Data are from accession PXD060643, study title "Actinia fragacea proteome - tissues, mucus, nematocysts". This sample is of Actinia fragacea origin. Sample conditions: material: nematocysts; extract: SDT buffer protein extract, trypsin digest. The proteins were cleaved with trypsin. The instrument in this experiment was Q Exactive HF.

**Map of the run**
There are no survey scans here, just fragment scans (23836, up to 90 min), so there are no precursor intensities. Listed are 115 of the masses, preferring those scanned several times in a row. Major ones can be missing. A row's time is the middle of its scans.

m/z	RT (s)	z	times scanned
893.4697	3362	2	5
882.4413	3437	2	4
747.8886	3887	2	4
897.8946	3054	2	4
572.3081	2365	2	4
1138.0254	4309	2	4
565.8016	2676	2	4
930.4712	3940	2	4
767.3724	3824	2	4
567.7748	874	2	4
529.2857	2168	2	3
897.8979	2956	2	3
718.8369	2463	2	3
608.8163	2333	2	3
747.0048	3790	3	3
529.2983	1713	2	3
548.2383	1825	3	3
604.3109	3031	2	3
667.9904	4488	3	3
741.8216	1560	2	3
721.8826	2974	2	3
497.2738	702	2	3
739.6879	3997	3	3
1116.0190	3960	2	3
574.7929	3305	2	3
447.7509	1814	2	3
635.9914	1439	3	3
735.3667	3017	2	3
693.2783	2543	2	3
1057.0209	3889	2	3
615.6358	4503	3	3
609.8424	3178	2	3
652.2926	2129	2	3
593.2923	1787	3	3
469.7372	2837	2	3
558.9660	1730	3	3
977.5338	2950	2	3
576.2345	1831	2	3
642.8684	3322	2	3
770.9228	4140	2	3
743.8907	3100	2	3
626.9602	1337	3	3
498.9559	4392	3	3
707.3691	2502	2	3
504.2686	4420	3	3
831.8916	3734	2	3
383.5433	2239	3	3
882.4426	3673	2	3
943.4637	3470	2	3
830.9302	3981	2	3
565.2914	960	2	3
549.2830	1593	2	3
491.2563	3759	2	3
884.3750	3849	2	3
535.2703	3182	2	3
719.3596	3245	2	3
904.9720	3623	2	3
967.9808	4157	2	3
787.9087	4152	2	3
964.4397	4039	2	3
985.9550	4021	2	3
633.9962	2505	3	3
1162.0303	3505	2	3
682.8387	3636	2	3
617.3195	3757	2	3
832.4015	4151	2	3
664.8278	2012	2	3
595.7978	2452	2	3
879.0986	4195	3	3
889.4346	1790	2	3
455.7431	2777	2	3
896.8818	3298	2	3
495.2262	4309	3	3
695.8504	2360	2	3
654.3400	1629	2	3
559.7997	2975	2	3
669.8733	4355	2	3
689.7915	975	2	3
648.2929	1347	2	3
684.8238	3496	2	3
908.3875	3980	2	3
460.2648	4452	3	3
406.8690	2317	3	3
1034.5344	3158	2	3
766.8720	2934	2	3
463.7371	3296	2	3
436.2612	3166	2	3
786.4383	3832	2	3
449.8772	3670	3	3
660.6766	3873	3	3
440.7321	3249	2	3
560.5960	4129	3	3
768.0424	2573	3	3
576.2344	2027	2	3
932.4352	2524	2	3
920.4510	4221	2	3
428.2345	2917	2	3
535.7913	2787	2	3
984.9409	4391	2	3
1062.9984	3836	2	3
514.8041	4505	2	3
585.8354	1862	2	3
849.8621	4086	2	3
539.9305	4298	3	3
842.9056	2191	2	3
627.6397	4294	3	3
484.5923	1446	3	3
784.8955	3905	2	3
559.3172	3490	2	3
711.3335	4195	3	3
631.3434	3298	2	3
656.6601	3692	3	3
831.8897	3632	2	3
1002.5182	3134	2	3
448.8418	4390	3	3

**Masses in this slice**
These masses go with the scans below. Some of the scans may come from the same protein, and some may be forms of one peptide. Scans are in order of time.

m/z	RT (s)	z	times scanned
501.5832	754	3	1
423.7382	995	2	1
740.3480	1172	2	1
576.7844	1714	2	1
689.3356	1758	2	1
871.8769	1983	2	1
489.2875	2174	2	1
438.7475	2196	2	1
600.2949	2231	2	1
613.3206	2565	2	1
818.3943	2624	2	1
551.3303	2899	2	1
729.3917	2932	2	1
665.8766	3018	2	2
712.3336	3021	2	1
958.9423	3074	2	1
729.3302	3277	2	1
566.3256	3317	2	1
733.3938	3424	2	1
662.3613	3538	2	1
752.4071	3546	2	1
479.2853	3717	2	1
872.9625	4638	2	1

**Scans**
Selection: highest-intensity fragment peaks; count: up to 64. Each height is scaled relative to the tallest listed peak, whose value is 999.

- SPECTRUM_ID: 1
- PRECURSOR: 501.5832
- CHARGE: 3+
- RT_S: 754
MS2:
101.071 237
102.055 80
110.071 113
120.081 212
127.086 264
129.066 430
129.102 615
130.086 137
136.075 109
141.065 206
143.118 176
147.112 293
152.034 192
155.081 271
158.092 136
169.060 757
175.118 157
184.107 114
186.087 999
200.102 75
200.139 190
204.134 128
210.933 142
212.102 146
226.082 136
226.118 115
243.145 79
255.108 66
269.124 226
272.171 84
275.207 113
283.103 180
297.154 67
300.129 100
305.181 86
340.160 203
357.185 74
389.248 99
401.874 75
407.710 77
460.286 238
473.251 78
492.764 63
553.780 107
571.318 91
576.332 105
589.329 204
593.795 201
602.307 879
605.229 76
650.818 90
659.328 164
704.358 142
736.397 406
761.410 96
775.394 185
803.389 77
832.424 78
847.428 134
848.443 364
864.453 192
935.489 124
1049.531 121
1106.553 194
Fragment matches:
mz,ion
147.11,y1+ +K
275.21,y2+ +K
389.25,y3+ +N
460.29,y4+ +A
589.33,y5+ +E
736.40,y6+ +F
864.45,y7+ +Q
935.49,y8+ +A
1049.53,y9+ +N
1106.55,y10+ +G
553.78,y10++
602.31,y11++ +P
401.87,y11+++
659.33,y12++ +N
186.09,b2+ +GQ
300.13,b3+ +N
129.10,y1-H2O+
130.09,y1-NH3+
571.32,y5-H2O+
847.43,y7-NH3+
593.80,y11-NH3++
650.82,y12-NH3++
169.06,b2-NH3+
283.10,b3-NH3+
158.09,a2+
127.09,PG-CO internal
155.08,PG internal
184.11,NP-CO internal
200.10,AQ internal
212.10,NP internal
243.15,NK internal
269.12,NPG internal
340.16,QNP internal
101.07,Q immonium
102.06,E immonium
120.08,F immonium
Match: GQNPGNAQFEANKK, probability 99%

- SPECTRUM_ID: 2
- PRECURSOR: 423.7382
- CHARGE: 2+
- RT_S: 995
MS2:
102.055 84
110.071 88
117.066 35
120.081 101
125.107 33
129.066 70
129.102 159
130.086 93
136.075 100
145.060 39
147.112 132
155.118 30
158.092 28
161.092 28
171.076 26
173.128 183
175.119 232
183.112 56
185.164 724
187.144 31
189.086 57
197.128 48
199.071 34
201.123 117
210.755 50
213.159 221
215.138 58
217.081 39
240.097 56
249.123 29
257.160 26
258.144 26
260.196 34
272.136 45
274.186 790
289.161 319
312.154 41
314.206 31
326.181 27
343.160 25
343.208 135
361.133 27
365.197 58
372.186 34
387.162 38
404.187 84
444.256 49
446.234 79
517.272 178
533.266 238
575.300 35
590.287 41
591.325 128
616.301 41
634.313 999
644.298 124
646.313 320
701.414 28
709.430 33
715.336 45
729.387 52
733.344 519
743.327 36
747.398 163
Fragment matches: no assignments
Match: no reliable match

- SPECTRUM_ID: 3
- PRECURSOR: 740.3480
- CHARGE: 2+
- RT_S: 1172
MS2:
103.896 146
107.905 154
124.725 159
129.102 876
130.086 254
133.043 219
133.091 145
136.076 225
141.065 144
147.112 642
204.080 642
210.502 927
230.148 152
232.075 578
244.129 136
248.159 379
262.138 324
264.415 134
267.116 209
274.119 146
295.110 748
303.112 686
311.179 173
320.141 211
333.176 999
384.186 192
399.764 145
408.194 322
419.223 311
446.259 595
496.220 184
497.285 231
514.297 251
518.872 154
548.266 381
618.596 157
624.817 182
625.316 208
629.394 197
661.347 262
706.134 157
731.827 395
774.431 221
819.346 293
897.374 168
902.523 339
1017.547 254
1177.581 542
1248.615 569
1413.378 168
Fragment matches:
mz,ion
147.11,y1+ +K
248.16,y2+ +T
419.22,y4+ +GN
548.27,y5+ +E
661.35,y6+ +I
774.43,y7+ +L
902.52,y8+ +K
1017.55,y9+ +D
1177.58,y10+ +C(+57.02)
1248.62,y11+ +A
624.82,y11++
232.08,b2+ +C(+57.02)A
303.11,b3+ +A
819.35,b7+
129.10,y1-H2O+
130.09,y1-NH3+
230.15,y2-H2O+
133.04,a1+
204.08,a2+
731.83,precursor-NH3++
244.13,DK internal
625.32,y11++ iso1
Match: C(+57.02)AAC(+57.02)DKLIEGNTK, probability 99%

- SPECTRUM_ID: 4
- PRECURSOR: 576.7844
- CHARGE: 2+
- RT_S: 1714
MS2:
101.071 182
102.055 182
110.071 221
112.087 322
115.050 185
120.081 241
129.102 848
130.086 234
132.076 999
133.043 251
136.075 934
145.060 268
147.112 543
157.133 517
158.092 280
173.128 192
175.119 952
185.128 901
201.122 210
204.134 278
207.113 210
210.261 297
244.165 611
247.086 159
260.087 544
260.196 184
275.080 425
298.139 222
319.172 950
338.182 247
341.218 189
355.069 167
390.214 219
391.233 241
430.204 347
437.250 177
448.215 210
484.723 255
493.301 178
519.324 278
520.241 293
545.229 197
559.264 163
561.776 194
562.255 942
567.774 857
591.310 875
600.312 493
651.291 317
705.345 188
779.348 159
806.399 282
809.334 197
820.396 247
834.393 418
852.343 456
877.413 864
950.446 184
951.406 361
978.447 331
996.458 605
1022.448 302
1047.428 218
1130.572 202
Fragment matches:
mz,ion
175.12,y1+ +R
319.17,y3+ +SG
448.22,y4+ +E
562.26,y5+ +N
484.72,y9++
520.24,y10++ +A
185.13,b2+ +IA
341.22,b4+ +VG
591.31,b6+ +ID(+21.98)
834.39,b8+ +NE
978.45,b10+ +SG
158.09,y1-NH3+
430.20,y4-H2O+
545.23,y5-NH3+
852.34,y8-NH3+
951.41,y9-NH3+
1022.45,y10-NH3+
157.13,a2+
806.40,a8+
567.77,precursor-H2O++
145.06,SG internal
102.06,E immonium
112.09,R-NH3 immonium
Match: IAVGIDNESGR plus a sodium ion in place of a proton (+21.982 Da), site not determined, probability 90%

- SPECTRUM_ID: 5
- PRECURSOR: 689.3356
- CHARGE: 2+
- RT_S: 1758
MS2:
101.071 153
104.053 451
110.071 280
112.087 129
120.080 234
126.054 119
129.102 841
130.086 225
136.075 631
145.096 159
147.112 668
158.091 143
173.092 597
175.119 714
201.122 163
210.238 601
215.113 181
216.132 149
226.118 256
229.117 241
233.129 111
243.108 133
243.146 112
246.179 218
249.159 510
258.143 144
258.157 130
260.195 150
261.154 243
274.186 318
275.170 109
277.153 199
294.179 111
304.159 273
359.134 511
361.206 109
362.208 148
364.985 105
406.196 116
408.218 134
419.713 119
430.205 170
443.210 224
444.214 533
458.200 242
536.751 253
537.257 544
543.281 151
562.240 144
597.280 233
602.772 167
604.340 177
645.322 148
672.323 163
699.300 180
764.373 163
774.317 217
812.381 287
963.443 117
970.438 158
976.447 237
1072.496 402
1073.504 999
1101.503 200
Fragment matches:
mz,ion
147.11,y1+ +K
261.15,y2+ +N
408.22,y3+ +F
604.34,y5+ +PV
764.37,y6+ +C(+57.02)
1101.50,y9+ +EAH
277.15,b2+ +YI
406.20,b3+ +E
774.32,b6+ +AHC(+57.02)
970.44,b8+ +PV
129.10,y1-H2O+
130.09,y1-NH3+
243.15,y2-H2O+
249.16,a2+
110.07,H immonium
120.08,F immonium
136.08,Y immonium
Match: YIEAHC(+57.02)PVFNK, probability 99%

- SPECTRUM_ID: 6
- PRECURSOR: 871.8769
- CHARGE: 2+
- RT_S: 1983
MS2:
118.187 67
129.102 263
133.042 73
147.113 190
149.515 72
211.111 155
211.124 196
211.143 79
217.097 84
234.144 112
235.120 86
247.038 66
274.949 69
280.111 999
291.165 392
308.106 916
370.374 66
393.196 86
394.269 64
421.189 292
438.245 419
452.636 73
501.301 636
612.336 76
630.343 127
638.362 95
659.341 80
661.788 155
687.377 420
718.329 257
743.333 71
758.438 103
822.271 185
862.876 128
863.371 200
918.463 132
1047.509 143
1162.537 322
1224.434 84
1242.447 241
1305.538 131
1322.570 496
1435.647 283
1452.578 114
Fragment matches:
mz,ion
147.11,y1+ +K
234.14,y2+ +S
291.17,y3+ +G
501.30,y5+ +PI
630.34,y6+ +E
758.44,y7+ +K
918.46,y8+ +C(+57.02)
1047.51,y9+ +E
1162.54,y10+ +D
1322.57,y11+ +C(+57.02)
661.79,y11++
1435.65,y12+ +I
718.33,y12++
308.11,b2+ +C(+57.02)F
421.19,b3+ +I
1242.45,b9+
1452.58,b11+ +PI
129.10,y1-H2O+
612.34,y6-H2O+
1305.54,y11-NH3+
1224.43,b9-H2O+
133.04,a1+
280.11,a2+
393.20,a3+
862.88,precursor-H2O++
863.37,precursor-NH3++
211.14,PI internal
Match: C(+57.02)FIC(+57.02)DEC(+57.02)KEPIGSK, probability 90%

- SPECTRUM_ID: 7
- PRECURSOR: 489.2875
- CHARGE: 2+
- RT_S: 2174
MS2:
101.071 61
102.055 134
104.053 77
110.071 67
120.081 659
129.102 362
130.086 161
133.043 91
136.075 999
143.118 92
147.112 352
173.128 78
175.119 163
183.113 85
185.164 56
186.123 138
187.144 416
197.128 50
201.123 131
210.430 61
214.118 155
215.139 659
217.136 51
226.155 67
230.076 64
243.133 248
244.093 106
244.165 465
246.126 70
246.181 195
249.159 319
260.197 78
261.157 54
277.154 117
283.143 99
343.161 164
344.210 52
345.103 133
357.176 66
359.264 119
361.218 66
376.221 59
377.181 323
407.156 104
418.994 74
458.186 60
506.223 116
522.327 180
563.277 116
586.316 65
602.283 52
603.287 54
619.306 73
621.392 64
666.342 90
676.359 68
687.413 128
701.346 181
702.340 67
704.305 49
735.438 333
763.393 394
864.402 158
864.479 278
Fragment matches:
mz,ion
147.11,y1+ +K
246.18,y2+ +V
359.26,y3+ +I
522.33,y4+ +Y
621.39,y5+ +V
735.44,y6+ +N
864.48,y7+ +E
243.13,b2+ +IE
357.18,b3+ +N
619.31,b5+ +VY
129.10,y1-H2O+
130.09,y1-NH3+
602.28,b5-NH3+
215.14,a2+
343.16,ENV internal
376.22,VYI internal
377.18,NVY internal
506.22,ENVY internal
102.06,E immonium
136.08,Y immonium
Match: IENVYIVK, probability 99%

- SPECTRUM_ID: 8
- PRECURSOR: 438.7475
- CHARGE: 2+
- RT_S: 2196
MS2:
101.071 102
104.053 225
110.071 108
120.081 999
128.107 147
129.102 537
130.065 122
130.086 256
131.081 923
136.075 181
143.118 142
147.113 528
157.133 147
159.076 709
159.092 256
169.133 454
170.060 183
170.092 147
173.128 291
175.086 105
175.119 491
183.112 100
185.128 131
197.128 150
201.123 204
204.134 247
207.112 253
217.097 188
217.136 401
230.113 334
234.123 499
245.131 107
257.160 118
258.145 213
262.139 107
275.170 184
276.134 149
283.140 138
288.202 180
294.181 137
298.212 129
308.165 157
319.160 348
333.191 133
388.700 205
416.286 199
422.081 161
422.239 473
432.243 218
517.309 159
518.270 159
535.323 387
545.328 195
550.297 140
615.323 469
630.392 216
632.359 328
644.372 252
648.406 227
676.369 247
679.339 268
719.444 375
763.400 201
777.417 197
Fragment matches:
mz,ion
147.11,y1+ +K
416.29,y4+ +LGV
632.36,y6+ +TD
763.40,y7+ +M
245.13,b2+ +LM
129.10,y1-H2O+
130.09,y1-NH3+
217.14,a2+
104.05,M immonium
Match: LMTDLGVK, probability 70%

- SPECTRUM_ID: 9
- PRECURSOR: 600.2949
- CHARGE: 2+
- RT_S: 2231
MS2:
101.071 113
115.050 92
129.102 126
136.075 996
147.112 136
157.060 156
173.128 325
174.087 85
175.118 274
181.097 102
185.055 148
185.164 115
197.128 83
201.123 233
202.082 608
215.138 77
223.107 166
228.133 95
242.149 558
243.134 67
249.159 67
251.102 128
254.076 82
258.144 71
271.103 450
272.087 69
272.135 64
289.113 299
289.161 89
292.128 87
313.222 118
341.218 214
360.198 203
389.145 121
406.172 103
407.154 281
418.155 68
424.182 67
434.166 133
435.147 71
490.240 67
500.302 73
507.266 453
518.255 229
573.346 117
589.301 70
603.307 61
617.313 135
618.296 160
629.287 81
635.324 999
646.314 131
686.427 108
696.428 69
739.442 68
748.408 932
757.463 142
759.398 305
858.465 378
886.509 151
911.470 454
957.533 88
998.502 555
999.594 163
Fragment matches:
mz,ion
175.12,y1+ +R
289.16,y2+ +N
360.20,y3+ +A
507.27,y4+ +F
635.32,y5+ +Q
748.41,y6+ +I
911.47,y7+ +Y
998.50,y8+ +S
202.08,b2+ +SN
289.11,b3+ +S
272.14,y2-NH3+
490.24,y4-NH3+
618.30,y5-NH3+
185.06,b2-NH3+
271.10,b3-H2O+
272.09,b3-NH3+
434.17,b4-H2O+
435.15,b4-NH3+
174.09,a2+
223.11,SY-CO internal
242.15,IQ internal
251.10,SY internal
101.07,Q immonium
136.08,Y immonium
Match: SNSYIQFANR, probability 99%

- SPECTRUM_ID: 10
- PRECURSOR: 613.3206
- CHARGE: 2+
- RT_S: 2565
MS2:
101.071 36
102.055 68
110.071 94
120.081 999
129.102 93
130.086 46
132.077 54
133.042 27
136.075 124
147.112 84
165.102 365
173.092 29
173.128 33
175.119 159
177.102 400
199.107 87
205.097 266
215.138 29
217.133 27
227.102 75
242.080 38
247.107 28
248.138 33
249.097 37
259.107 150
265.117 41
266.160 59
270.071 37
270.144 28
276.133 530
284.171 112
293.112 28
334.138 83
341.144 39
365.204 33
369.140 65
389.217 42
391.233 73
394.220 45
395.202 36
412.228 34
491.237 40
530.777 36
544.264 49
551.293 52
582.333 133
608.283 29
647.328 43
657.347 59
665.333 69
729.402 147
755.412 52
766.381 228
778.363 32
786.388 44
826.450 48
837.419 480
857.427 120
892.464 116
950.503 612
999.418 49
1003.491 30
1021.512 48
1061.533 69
Fragment matches:
mz,ion
175.12,y1+ +R
551.29,y4+ +YNV
665.33,y5+ +N
766.38,y6+ +T
837.42,y7+ +A
950.50,y8+ +I
276.13,b2+ +FQ
389.22,b3+ +I
1061.53,y9-NH3+
530.78,y9-H2O++
259.11,b2-NH3+
248.14,a2+
173.09,AT internal
101.07,Q immonium
120.08,F immonium
136.08,Y immonium
Match: FQIATNYNVR, probability 99%
Probably co-isolated: GFEYFGIQHK, 2+, precursor 613.30. Ions: y1+ 147.11, b2+ 205.10, y2+ 284.17, b3+ 334.14, y3+ 412.23, y5+ 582.33, y6+ 729.40, y7+ 892.46, y8+ 1021.51

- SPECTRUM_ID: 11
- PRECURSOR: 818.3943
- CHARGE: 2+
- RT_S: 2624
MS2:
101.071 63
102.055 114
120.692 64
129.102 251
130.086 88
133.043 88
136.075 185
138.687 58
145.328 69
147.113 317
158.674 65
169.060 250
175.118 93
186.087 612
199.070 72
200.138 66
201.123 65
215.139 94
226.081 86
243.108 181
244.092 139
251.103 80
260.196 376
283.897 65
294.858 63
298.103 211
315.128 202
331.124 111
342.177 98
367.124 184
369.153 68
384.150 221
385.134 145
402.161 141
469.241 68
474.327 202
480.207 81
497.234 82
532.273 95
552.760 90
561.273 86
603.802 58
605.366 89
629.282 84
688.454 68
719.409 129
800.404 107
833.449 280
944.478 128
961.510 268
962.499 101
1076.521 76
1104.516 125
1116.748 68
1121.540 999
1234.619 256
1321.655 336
Fragment matches:
mz,ion
147.11,y1+ +K
260.20,y2+ +L
474.33,y4+ +TI
605.37,y5+ +M
719.41,y6+ +N
833.45,y7+ +N
961.51,y8+ +Q
1121.54,y9+ +C(+57.02)
561.27,y9++
1234.62,y10+ +L
1321.66,y11+ +S
186.09,b2+ +AN
315.13,b3+ +E
402.16,b4+ +S
129.10,y1-H2O+
130.09,y1-NH3+
944.48,y8-NH3+
1104.52,y9-NH3+
552.76,y9-NH3++
169.06,b2-NH3+
298.10,b3-NH3+
384.15,b4-H2O+
385.13,b4-NH3+
497.23,b5-H2O+
201.12,SL internal
215.14,TI internal
226.08,NE-H2O internal
243.11,QN internal
244.09,NE internal
331.12,NES internal
101.07,Q immonium
102.06,E immonium
133.04,C(cam) immonium
Match: ANESLC(+57.02)QNNMTILK, probability 99%

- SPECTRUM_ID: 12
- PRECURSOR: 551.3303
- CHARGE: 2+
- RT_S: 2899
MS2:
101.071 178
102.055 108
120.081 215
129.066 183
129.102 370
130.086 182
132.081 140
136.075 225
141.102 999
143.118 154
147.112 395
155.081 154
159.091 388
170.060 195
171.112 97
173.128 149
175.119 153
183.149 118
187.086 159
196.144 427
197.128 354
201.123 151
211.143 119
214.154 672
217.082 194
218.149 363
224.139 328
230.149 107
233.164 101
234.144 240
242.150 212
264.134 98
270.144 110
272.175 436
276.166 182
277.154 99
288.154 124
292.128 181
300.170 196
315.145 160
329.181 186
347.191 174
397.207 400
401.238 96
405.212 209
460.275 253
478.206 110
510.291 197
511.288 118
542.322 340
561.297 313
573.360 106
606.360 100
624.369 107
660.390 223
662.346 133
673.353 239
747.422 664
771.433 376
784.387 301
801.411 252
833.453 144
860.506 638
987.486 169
Fragment matches: no assignments
Match: not identified

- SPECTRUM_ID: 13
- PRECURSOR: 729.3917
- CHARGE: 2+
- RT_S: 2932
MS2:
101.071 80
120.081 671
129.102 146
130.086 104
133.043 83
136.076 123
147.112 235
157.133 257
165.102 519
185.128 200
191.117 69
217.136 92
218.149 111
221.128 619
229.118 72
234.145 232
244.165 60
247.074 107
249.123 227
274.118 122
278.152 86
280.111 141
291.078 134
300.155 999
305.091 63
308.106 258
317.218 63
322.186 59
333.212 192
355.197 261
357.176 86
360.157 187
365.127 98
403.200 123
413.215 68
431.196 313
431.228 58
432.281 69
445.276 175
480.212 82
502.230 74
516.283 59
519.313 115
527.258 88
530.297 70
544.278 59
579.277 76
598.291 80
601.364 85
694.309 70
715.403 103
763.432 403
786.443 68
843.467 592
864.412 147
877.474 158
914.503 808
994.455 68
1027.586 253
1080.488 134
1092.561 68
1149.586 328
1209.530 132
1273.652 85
Fragment matches:
mz,ion
147.11,y1+ +K
218.15,y2+ +A
317.22,y3+ +V
445.28,y4+ +Q
601.36,y6+ +GV
715.40,y7+ +N
786.44,y8+ +A
843.47,y9+ +G
914.50,y10+ +A
1027.59,y11+ +I
1273.65,y13+ +DM
185.13,b2+ +AL
300.16,b3+ +D
431.20,b4+ +M
544.28,b5+ +I
129.10,y1-H2O+
130.09,y1-NH3+
157.13,a2+
403.20,a4+
516.28,a5+
360.16,LDM internal
101.07,Q immonium
Match: ALDMIAGANGVQVAK, probability 99%
Probably co-isolated: FC(+57.02)GSQNPFSVVSK, 2+, precursor 728.85. Ions: y2+ 234.15, b2+ 308.11, y3+ 333.21, b3+ 365.13, y4+ 432.28, y5+ 519.31, y7+ 763.43, y8+ 877.47, y10+ 1092.56, y11+ 1149.59

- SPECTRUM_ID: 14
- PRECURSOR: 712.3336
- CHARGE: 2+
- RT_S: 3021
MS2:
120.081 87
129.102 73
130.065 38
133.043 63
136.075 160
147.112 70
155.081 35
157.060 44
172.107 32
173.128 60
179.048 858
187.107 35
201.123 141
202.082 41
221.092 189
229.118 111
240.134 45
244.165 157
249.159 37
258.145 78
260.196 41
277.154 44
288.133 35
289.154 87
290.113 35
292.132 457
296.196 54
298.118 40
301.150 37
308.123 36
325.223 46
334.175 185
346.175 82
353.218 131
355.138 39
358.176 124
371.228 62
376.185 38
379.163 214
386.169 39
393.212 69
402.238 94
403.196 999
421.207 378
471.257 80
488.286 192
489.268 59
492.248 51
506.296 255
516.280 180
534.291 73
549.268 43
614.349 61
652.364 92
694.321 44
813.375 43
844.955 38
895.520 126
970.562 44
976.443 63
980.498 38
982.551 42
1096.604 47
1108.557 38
Fragment matches:
mz,ion
147.11,y1+ +K
813.38,y7+
976.44,y8+ +Y
187.11,b2+ +VS
301.15,b3+ +N
129.10,y1-H2O+
120.08,F immonium
136.08,Y immonium
Match: VSNFYMYDAVSK, probability 50%
Probably co-isolated: IDVNSPAIGVVDPK, 2+, precursor 712.39. Ions: b2+ 229.12, y2+ 244.17, y6+ 614.35, y9+ 895.52, y10+ 982.55, y11+ 1096.60

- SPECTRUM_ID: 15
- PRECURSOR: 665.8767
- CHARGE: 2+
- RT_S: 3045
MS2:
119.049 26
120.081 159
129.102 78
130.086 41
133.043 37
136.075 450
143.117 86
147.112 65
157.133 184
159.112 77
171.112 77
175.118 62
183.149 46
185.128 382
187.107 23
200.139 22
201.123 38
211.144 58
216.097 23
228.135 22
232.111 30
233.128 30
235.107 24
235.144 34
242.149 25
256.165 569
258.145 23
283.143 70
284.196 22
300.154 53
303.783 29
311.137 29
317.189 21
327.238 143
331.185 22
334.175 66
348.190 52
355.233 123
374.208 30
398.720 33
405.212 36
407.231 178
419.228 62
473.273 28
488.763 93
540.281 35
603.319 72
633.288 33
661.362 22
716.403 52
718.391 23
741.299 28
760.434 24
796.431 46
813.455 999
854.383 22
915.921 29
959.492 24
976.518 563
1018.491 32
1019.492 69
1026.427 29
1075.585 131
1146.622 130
Fragment matches:
mz,ion
175.12,y1+ +R
603.32,y5+
716.40,y6+ +L
813.46,y7+ +P
407.23,y7++
976.52,y8+ +Y
488.76,y8++
1075.59,y9+ +V
1146.62,y10+ +A
185.13,b2+ +AL
256.17,b3+ +A
355.23,b4+ +V
796.43,y7-NH3+
398.72,y7-NH3++
959.49,y8-NH3+
157.13,a2+
327.24,a4+
143.12,AV-CO internal
171.11,AV internal
183.15,PL-CO internal
200.14,LN-CO internal
211.14,PL internal
216.10,NT internal
228.14,LN internal
284.20,LAV internal
334.18,AVY internal
374.21,YPL internal
473.27,VYPL internal
136.08,Y immonium
Match: ALAVYPLNTNVR, probability 99%

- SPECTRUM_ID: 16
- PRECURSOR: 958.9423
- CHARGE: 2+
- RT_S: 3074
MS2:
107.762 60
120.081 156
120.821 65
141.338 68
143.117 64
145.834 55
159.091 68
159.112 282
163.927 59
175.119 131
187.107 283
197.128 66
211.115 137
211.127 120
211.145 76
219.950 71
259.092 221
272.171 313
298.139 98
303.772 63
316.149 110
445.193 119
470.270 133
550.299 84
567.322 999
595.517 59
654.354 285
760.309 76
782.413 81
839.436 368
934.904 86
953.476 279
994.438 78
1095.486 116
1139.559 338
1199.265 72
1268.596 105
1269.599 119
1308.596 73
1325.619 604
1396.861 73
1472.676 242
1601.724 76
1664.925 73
Fragment matches:
mz,ion
175.12,y1+ +R
272.17,y2+ +P
470.27,y4+ +PT
567.32,y5+ +P
654.35,y6+ +S
782.41,y7+ +Q
839.44,y8+ +G
953.48,y9+ +N
1139.56,y10+ +W
1268.60,y11+ +E
1325.62,y12+ +G
1472.68,y13+ +F
1601.72,y14+ +E
187.11,b2+ +SV
316.15,b3+ +E
445.19,b4+ +E
550.30,y5-NH3+
1308.60,y12-NH3+
298.14,b3-H2O+
760.31,b7-H2O+
159.11,a2+
259.09,EE internal
120.08,F immonium
159.09,W immonium
1269.60,y11+ iso1
Match: SVEEFGEWNGQSPPTPR, probability 99%

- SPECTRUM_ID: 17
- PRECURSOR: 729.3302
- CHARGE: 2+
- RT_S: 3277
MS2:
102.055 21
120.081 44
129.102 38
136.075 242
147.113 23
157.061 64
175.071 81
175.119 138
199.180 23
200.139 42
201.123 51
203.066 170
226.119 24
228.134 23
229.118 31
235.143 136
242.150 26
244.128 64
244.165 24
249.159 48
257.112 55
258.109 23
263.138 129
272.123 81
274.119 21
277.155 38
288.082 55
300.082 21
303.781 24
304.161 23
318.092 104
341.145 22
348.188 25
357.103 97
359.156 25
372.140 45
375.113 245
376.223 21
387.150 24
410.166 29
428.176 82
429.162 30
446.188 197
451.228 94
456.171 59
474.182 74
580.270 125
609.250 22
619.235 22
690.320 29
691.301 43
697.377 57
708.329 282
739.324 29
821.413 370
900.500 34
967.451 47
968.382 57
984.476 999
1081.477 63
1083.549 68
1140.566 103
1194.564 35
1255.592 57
Fragment matches:
mz,ion
175.12,y1+ +R
304.16,y2+ +E
451.23,y3+ +F
580.27,y4+ +E
708.33,y5+ +Q
821.41,y6+ +L
984.48,y7+ +Y
1083.55,y8+ +V
1140.57,y9+ +G
1255.59,y10+ +D
203.07,b2+ +SD
318.09,b3+ +D
375.11,b4+ +G
474.18,b5+ +V
690.32,y5-H2O+
691.30,y5-NH3+
967.45,y7-NH3+
300.08,b3-H2O+
357.10,b4-H2O+
456.17,b5-H2O+
619.24,b6-H2O+
175.07,a2+
446.19,a5+
235.14,VY-CO internal
242.15,LQ internal
249.16,YL-CO internal
258.11,QE internal
263.14,VY internal
272.12,DGV internal
277.16,YL internal
288.08,DDG internal
376.22,VYL internal
387.15,DDGV internal
102.06,E immonium
120.08,F immonium
136.08,Y immonium
Match: SDDGVYLQEFER, probability 99%

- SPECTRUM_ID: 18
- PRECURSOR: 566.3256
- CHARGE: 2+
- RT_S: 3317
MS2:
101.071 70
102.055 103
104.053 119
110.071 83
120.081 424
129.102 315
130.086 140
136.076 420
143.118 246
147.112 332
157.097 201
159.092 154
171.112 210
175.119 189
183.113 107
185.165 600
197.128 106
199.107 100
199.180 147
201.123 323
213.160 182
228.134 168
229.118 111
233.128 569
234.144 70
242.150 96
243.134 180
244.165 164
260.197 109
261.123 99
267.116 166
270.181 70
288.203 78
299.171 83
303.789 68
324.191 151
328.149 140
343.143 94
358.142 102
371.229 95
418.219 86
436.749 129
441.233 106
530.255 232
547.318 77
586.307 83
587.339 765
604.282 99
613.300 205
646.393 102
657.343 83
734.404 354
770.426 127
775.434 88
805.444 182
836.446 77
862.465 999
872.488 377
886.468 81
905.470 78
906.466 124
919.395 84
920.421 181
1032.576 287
Fragment matches:
mz,ion
147.11,y1+ +K
260.20,y2+ +L
587.34,y5+ +PTE
734.40,y6+ +F
805.44,y7+ +A
862.47,y8+ +G
1032.58,y10+ +GI
157.10,b2+ +VG
270.18,b3+ +I
130.09,y1-NH3+
371.23,y3-H2O+
129.10,a2+
228.13,GIG internal
242.15,IGA internal
299.17,GIGA internal
328.15,PTE internal
441.23,PTEL internal
102.06,E immonium
120.08,F immonium
Match: VGIGAFPTELK, probability 99%

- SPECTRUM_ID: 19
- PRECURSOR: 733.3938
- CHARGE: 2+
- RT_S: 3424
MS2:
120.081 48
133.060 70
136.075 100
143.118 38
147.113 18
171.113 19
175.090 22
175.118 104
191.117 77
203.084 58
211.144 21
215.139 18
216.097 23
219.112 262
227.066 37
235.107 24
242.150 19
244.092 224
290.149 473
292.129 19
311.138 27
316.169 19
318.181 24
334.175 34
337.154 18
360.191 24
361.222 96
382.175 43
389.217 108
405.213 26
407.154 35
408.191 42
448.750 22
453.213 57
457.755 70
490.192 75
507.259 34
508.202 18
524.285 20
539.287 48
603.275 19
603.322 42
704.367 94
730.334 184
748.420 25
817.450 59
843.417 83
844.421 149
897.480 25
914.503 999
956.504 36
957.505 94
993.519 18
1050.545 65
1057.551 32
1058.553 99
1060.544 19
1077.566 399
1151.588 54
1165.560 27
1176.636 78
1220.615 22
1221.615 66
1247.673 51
Fragment matches:
mz,ion
175.12,y1+ +R
603.32,y6+
704.37,y7+ +T
817.45,y8+ +L
914.50,y9+ +P
457.76,y9++
1077.57,y10+ +Y
539.29,y10++
1176.64,y11+ +V
1247.67,y12+ +A
219.11,b2+ +AF
290.15,b3+ +A
389.22,b4+ +V
897.48,y9-NH3+
448.75,y9-H2O++
1060.54,y10-NH3+
191.12,a2+
361.22,a4+
143.12,AV-CO internal
171.11,AV internal
211.14,PL internal
215.14,LT internal
318.18,FAV internal
334.18,AVY internal
360.19,VYP internal
120.08,F immonium
136.08,Y immonium
Match: AFAVYPLTSNVAGR, probability 99%
Probably co-isolated: DQYTILPEVDDR, 2+, precursor 732.35. Ions: b2+ 244.09, b3+ 407.15, b4+ 508.20, y6+ 730.33, y7+ 843.42, y8+ 956.50, y9+ 1057.55, y10+ 1220.62

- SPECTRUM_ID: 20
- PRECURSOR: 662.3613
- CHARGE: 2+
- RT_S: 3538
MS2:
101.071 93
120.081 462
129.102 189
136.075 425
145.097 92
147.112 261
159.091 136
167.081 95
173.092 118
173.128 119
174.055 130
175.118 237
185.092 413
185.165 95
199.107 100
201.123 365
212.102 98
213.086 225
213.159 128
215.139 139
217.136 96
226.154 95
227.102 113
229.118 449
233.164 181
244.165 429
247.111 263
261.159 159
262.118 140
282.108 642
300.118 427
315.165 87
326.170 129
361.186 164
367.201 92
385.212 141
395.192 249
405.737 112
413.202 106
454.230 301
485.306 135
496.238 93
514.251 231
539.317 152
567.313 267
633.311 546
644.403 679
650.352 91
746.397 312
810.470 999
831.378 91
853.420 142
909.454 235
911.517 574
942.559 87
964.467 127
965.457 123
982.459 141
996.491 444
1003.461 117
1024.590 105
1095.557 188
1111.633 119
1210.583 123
Fragment matches:
mz,ion
147.11,y1+ +K
244.17,y2+ +P
485.31,y4+ +QL
810.47,y7+ +PLD
405.74,y7++
911.52,y8+ +T
1111.63,y10+ +SL
213.09,b2+ +DP
300.12,b3+ +S
413.20,b4+ +L
514.25,b5+ +T
129.10,y1-H2O+
226.15,y2-H2O+
282.11,b3-H2O+
395.19,b4-H2O+
496.24,b5-H2O+
185.09,a2+
326.17,PLD internal
454.23,PLDQ internal
567.31,PLDQL internal
101.07,Q immonium
Match: DPSLTPLDQLPK, probability 99%

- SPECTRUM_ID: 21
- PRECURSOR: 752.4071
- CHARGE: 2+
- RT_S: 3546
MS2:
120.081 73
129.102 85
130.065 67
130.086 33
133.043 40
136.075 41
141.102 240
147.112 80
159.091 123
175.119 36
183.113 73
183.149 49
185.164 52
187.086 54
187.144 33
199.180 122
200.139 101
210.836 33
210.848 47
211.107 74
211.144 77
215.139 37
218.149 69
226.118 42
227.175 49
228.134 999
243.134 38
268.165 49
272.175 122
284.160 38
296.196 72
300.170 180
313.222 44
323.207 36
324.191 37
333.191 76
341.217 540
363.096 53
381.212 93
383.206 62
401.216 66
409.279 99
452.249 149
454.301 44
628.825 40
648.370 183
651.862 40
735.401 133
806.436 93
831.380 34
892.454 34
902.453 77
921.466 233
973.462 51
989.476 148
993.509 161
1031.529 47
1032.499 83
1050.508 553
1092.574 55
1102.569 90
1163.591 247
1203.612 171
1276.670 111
Fragment matches: no assignments
Match: not identified

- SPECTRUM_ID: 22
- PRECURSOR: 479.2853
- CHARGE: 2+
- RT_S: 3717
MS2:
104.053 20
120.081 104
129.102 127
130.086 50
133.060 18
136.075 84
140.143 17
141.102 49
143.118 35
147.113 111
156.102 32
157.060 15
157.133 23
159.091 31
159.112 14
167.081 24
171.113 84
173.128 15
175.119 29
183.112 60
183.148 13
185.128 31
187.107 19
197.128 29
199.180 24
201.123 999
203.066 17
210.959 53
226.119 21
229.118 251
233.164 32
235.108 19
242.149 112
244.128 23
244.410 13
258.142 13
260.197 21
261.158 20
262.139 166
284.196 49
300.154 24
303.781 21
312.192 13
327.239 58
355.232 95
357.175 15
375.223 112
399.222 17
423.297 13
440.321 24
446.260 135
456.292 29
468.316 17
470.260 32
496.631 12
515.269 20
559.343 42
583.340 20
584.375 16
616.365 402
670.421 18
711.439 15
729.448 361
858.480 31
Fragment matches:
mz,ion
147.11,y1+ +K
262.14,y2+ +D
375.22,y3+ +L
446.26,y4+ +A
559.34,y5+ +L
616.37,y6+ +G
729.45,y7+ +I
229.12,b2+ +DI
399.22,b4+ +IG
583.34,b6+ +LA
129.10,y1-H2O+
130.09,y1-NH3+
244.13,y2-H2O+
711.44,y7-H2O+
201.12,a2+
143.12,IG-CO internal
157.13,LA-CO internal
171.11,IG internal
185.13,LA internal
242.15,GLA internal
284.20,IIG internal
300.15,ALD internal
355.23,IGLA internal
Match: DIIGLALDK, probability 99%

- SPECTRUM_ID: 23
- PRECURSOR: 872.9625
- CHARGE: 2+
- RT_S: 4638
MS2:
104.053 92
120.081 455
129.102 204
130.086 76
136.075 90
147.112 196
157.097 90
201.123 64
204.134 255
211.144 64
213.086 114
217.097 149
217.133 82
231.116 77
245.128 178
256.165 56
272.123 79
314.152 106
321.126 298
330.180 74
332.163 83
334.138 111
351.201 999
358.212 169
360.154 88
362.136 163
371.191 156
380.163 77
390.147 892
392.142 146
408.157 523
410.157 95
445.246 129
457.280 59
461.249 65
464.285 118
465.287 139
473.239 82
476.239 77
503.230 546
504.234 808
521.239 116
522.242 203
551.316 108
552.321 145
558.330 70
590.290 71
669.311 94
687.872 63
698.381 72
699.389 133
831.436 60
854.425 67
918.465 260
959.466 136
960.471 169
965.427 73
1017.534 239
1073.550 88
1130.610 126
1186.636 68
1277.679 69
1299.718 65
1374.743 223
Fragment matches:
mz,ion
147.11,y1+ +K
461.25,y3+ +WQ
590.29,y4+ +E
831.44,y6+ +LQ
918.47,y7+ +S
1017.53,y8+ +V
1130.61,y9+ +L
1277.68,y10+ +F
1374.74,y11+ +P
687.87,y11++
157.10,b2+ +VG
256.17,b3+ +V
371.19,b4+ +D
130.09,y1-NH3+
129.10,a2+
272.12,GVD internal
358.21,PFL internal
360.15,DPF internal
457.28,PFLV internal
473.24,DPFL internal
120.08,F immonium
Match: VGVDPFLVSLQEWQK, probability 90%

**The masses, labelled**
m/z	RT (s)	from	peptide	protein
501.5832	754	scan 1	GQNPGNAQFEANKK	Uncharacterized protein LOC116290842 (A0A6P8HFQ7)
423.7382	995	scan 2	unassigned	-
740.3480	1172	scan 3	C(+57.02)AAC(+57.02)DKLIEGNTK	Testin-like (A0A6P8IHD7)
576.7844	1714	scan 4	IAVGIDNESGR and a sodium ion in place of a proton (+21.982 Da), position not fixed by the fragments	DELTA-actitoxin-Afr1e (A0A515MEM9)
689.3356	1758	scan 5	YIEAHC(+57.02)PVFNK	Uncharacterized protein LOC116298229 (A0A6P8I3P0)
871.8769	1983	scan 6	C(+57.02)FIC(+57.02)DEC(+57.02)KEPIGSK	Testin-like (A0A6P8IHD7)
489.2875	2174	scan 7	IENVYIVK	Xaa-Pro aminopeptidase 1-like (A0A6P8HRT1)
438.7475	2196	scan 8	LMTDLGVK (uncertain)	Dihydropyrimidine dehydrogenase [NADP(+)] (A0A6P8HKB1), if the peptide is right
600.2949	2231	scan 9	SNSYIQFANR	Uncharacterized protein LOC116290593 (A0A6P8HET6)
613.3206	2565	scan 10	FQIATNYNVR	Uncharacterized protein LOC116290593 (A0A6P8HET6)
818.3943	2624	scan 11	ANESLC(+57.02)QNNMTILK	Exportin-1 (A0A6P8I9B7)
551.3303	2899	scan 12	unassigned	-
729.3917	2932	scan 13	ALDMIAGANGVQVAK	Uncharacterized protein LOC116298229 (A0A6P8I3P0)
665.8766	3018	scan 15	ALAVYPLNTNVR	Uncharacterized protein LOC116290593 (A0A6P8HET6)
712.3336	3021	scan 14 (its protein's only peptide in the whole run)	VSNFYMYDAVSK (only a guess)	Translation initiation factor eIF2B subunit epsilon (A0A6P8J4P5), if the peptide is right (rests on one peptide)
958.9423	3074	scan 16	SVEEFGEWNGQSPPTPR	Dihydropyrimidine dehydrogenase [NADP(+)] (A0A6P8HKB1)
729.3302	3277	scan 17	SDDGVYLQEFER	Uncharacterized protein LOC116290842 (A0A6P8HFQ7)
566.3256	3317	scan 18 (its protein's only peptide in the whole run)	VGIGAFPTELK	Adenylosuccinate synthetase (A0A6P8IEH7) (rests on one peptide)
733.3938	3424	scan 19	AFAVYPLTSNVAGR	Uncharacterized protein LOC116290593 (A0A6P8HET6)
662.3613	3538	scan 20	DPSLTPLDQLPK	Dihydropyrimidine dehydrogenase [NADP(+)] (A0A6P8HKB1)
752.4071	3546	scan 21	unassigned	-
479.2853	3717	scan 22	DIIGLALDK	Dihydropyrimidine dehydrogenase [NADP(+)] (A0A6P8HKB1)
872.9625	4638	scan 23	VGVDPFLVSLQEWQK	Xaa-Pro aminopeptidase 1-like (A0A6P8HRT1)

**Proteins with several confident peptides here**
- Scans 1 and 17: 2 peptides of Uncharacterized protein LOC116290842 (LOC116290842, A0A6P8HFQ7, Actinia tenebrosa). These scans cover residues 42-55 and 246-257 of its 462 residues.
- Scans 3 and 6: 2 peptides of Testin-like (LOC116301241, A0A6P8IHD7, Actinia tenebrosa). These scans cover residues 404-417 and 499-511 of its 553 residues.
- Scans 5 and 13: 2 peptides of Uncharacterized protein LOC116298229 (LOC116298229, A0A6P8I3P0, Actinia tenebrosa). These scans cover residues 35-49 and 191-201 of its 405 residues.
- Scans 7 and 23: 2 peptides of Xaa-Pro aminopeptidase 1-like (LOC116292260, A0A6P8HRT1, Actinia tenebrosa). These scans cover residues 117-131 and 536-543 of its 620 residues.
- Scans 9, 10, 15 and 19: 4 peptides of Uncharacterized protein LOC116290593 (LOC116290593, A0A6P8HET6, Actinia tenebrosa). These scans cover residues 1965-1976, 2013-2022, 2122-2131 and 2188-2201 of its 2534 residues.
- Scans 16, 20 and 22: 3 peptides of Dihydropyrimidine dehydrogenase [NADP(+)] (LOC116293513, A0A6P8HKB1, Actinia tenebrosa). These scans cover residues 171-182, 841-857 and 924-932 of its 1026 residues. Scan 8 may belong here too.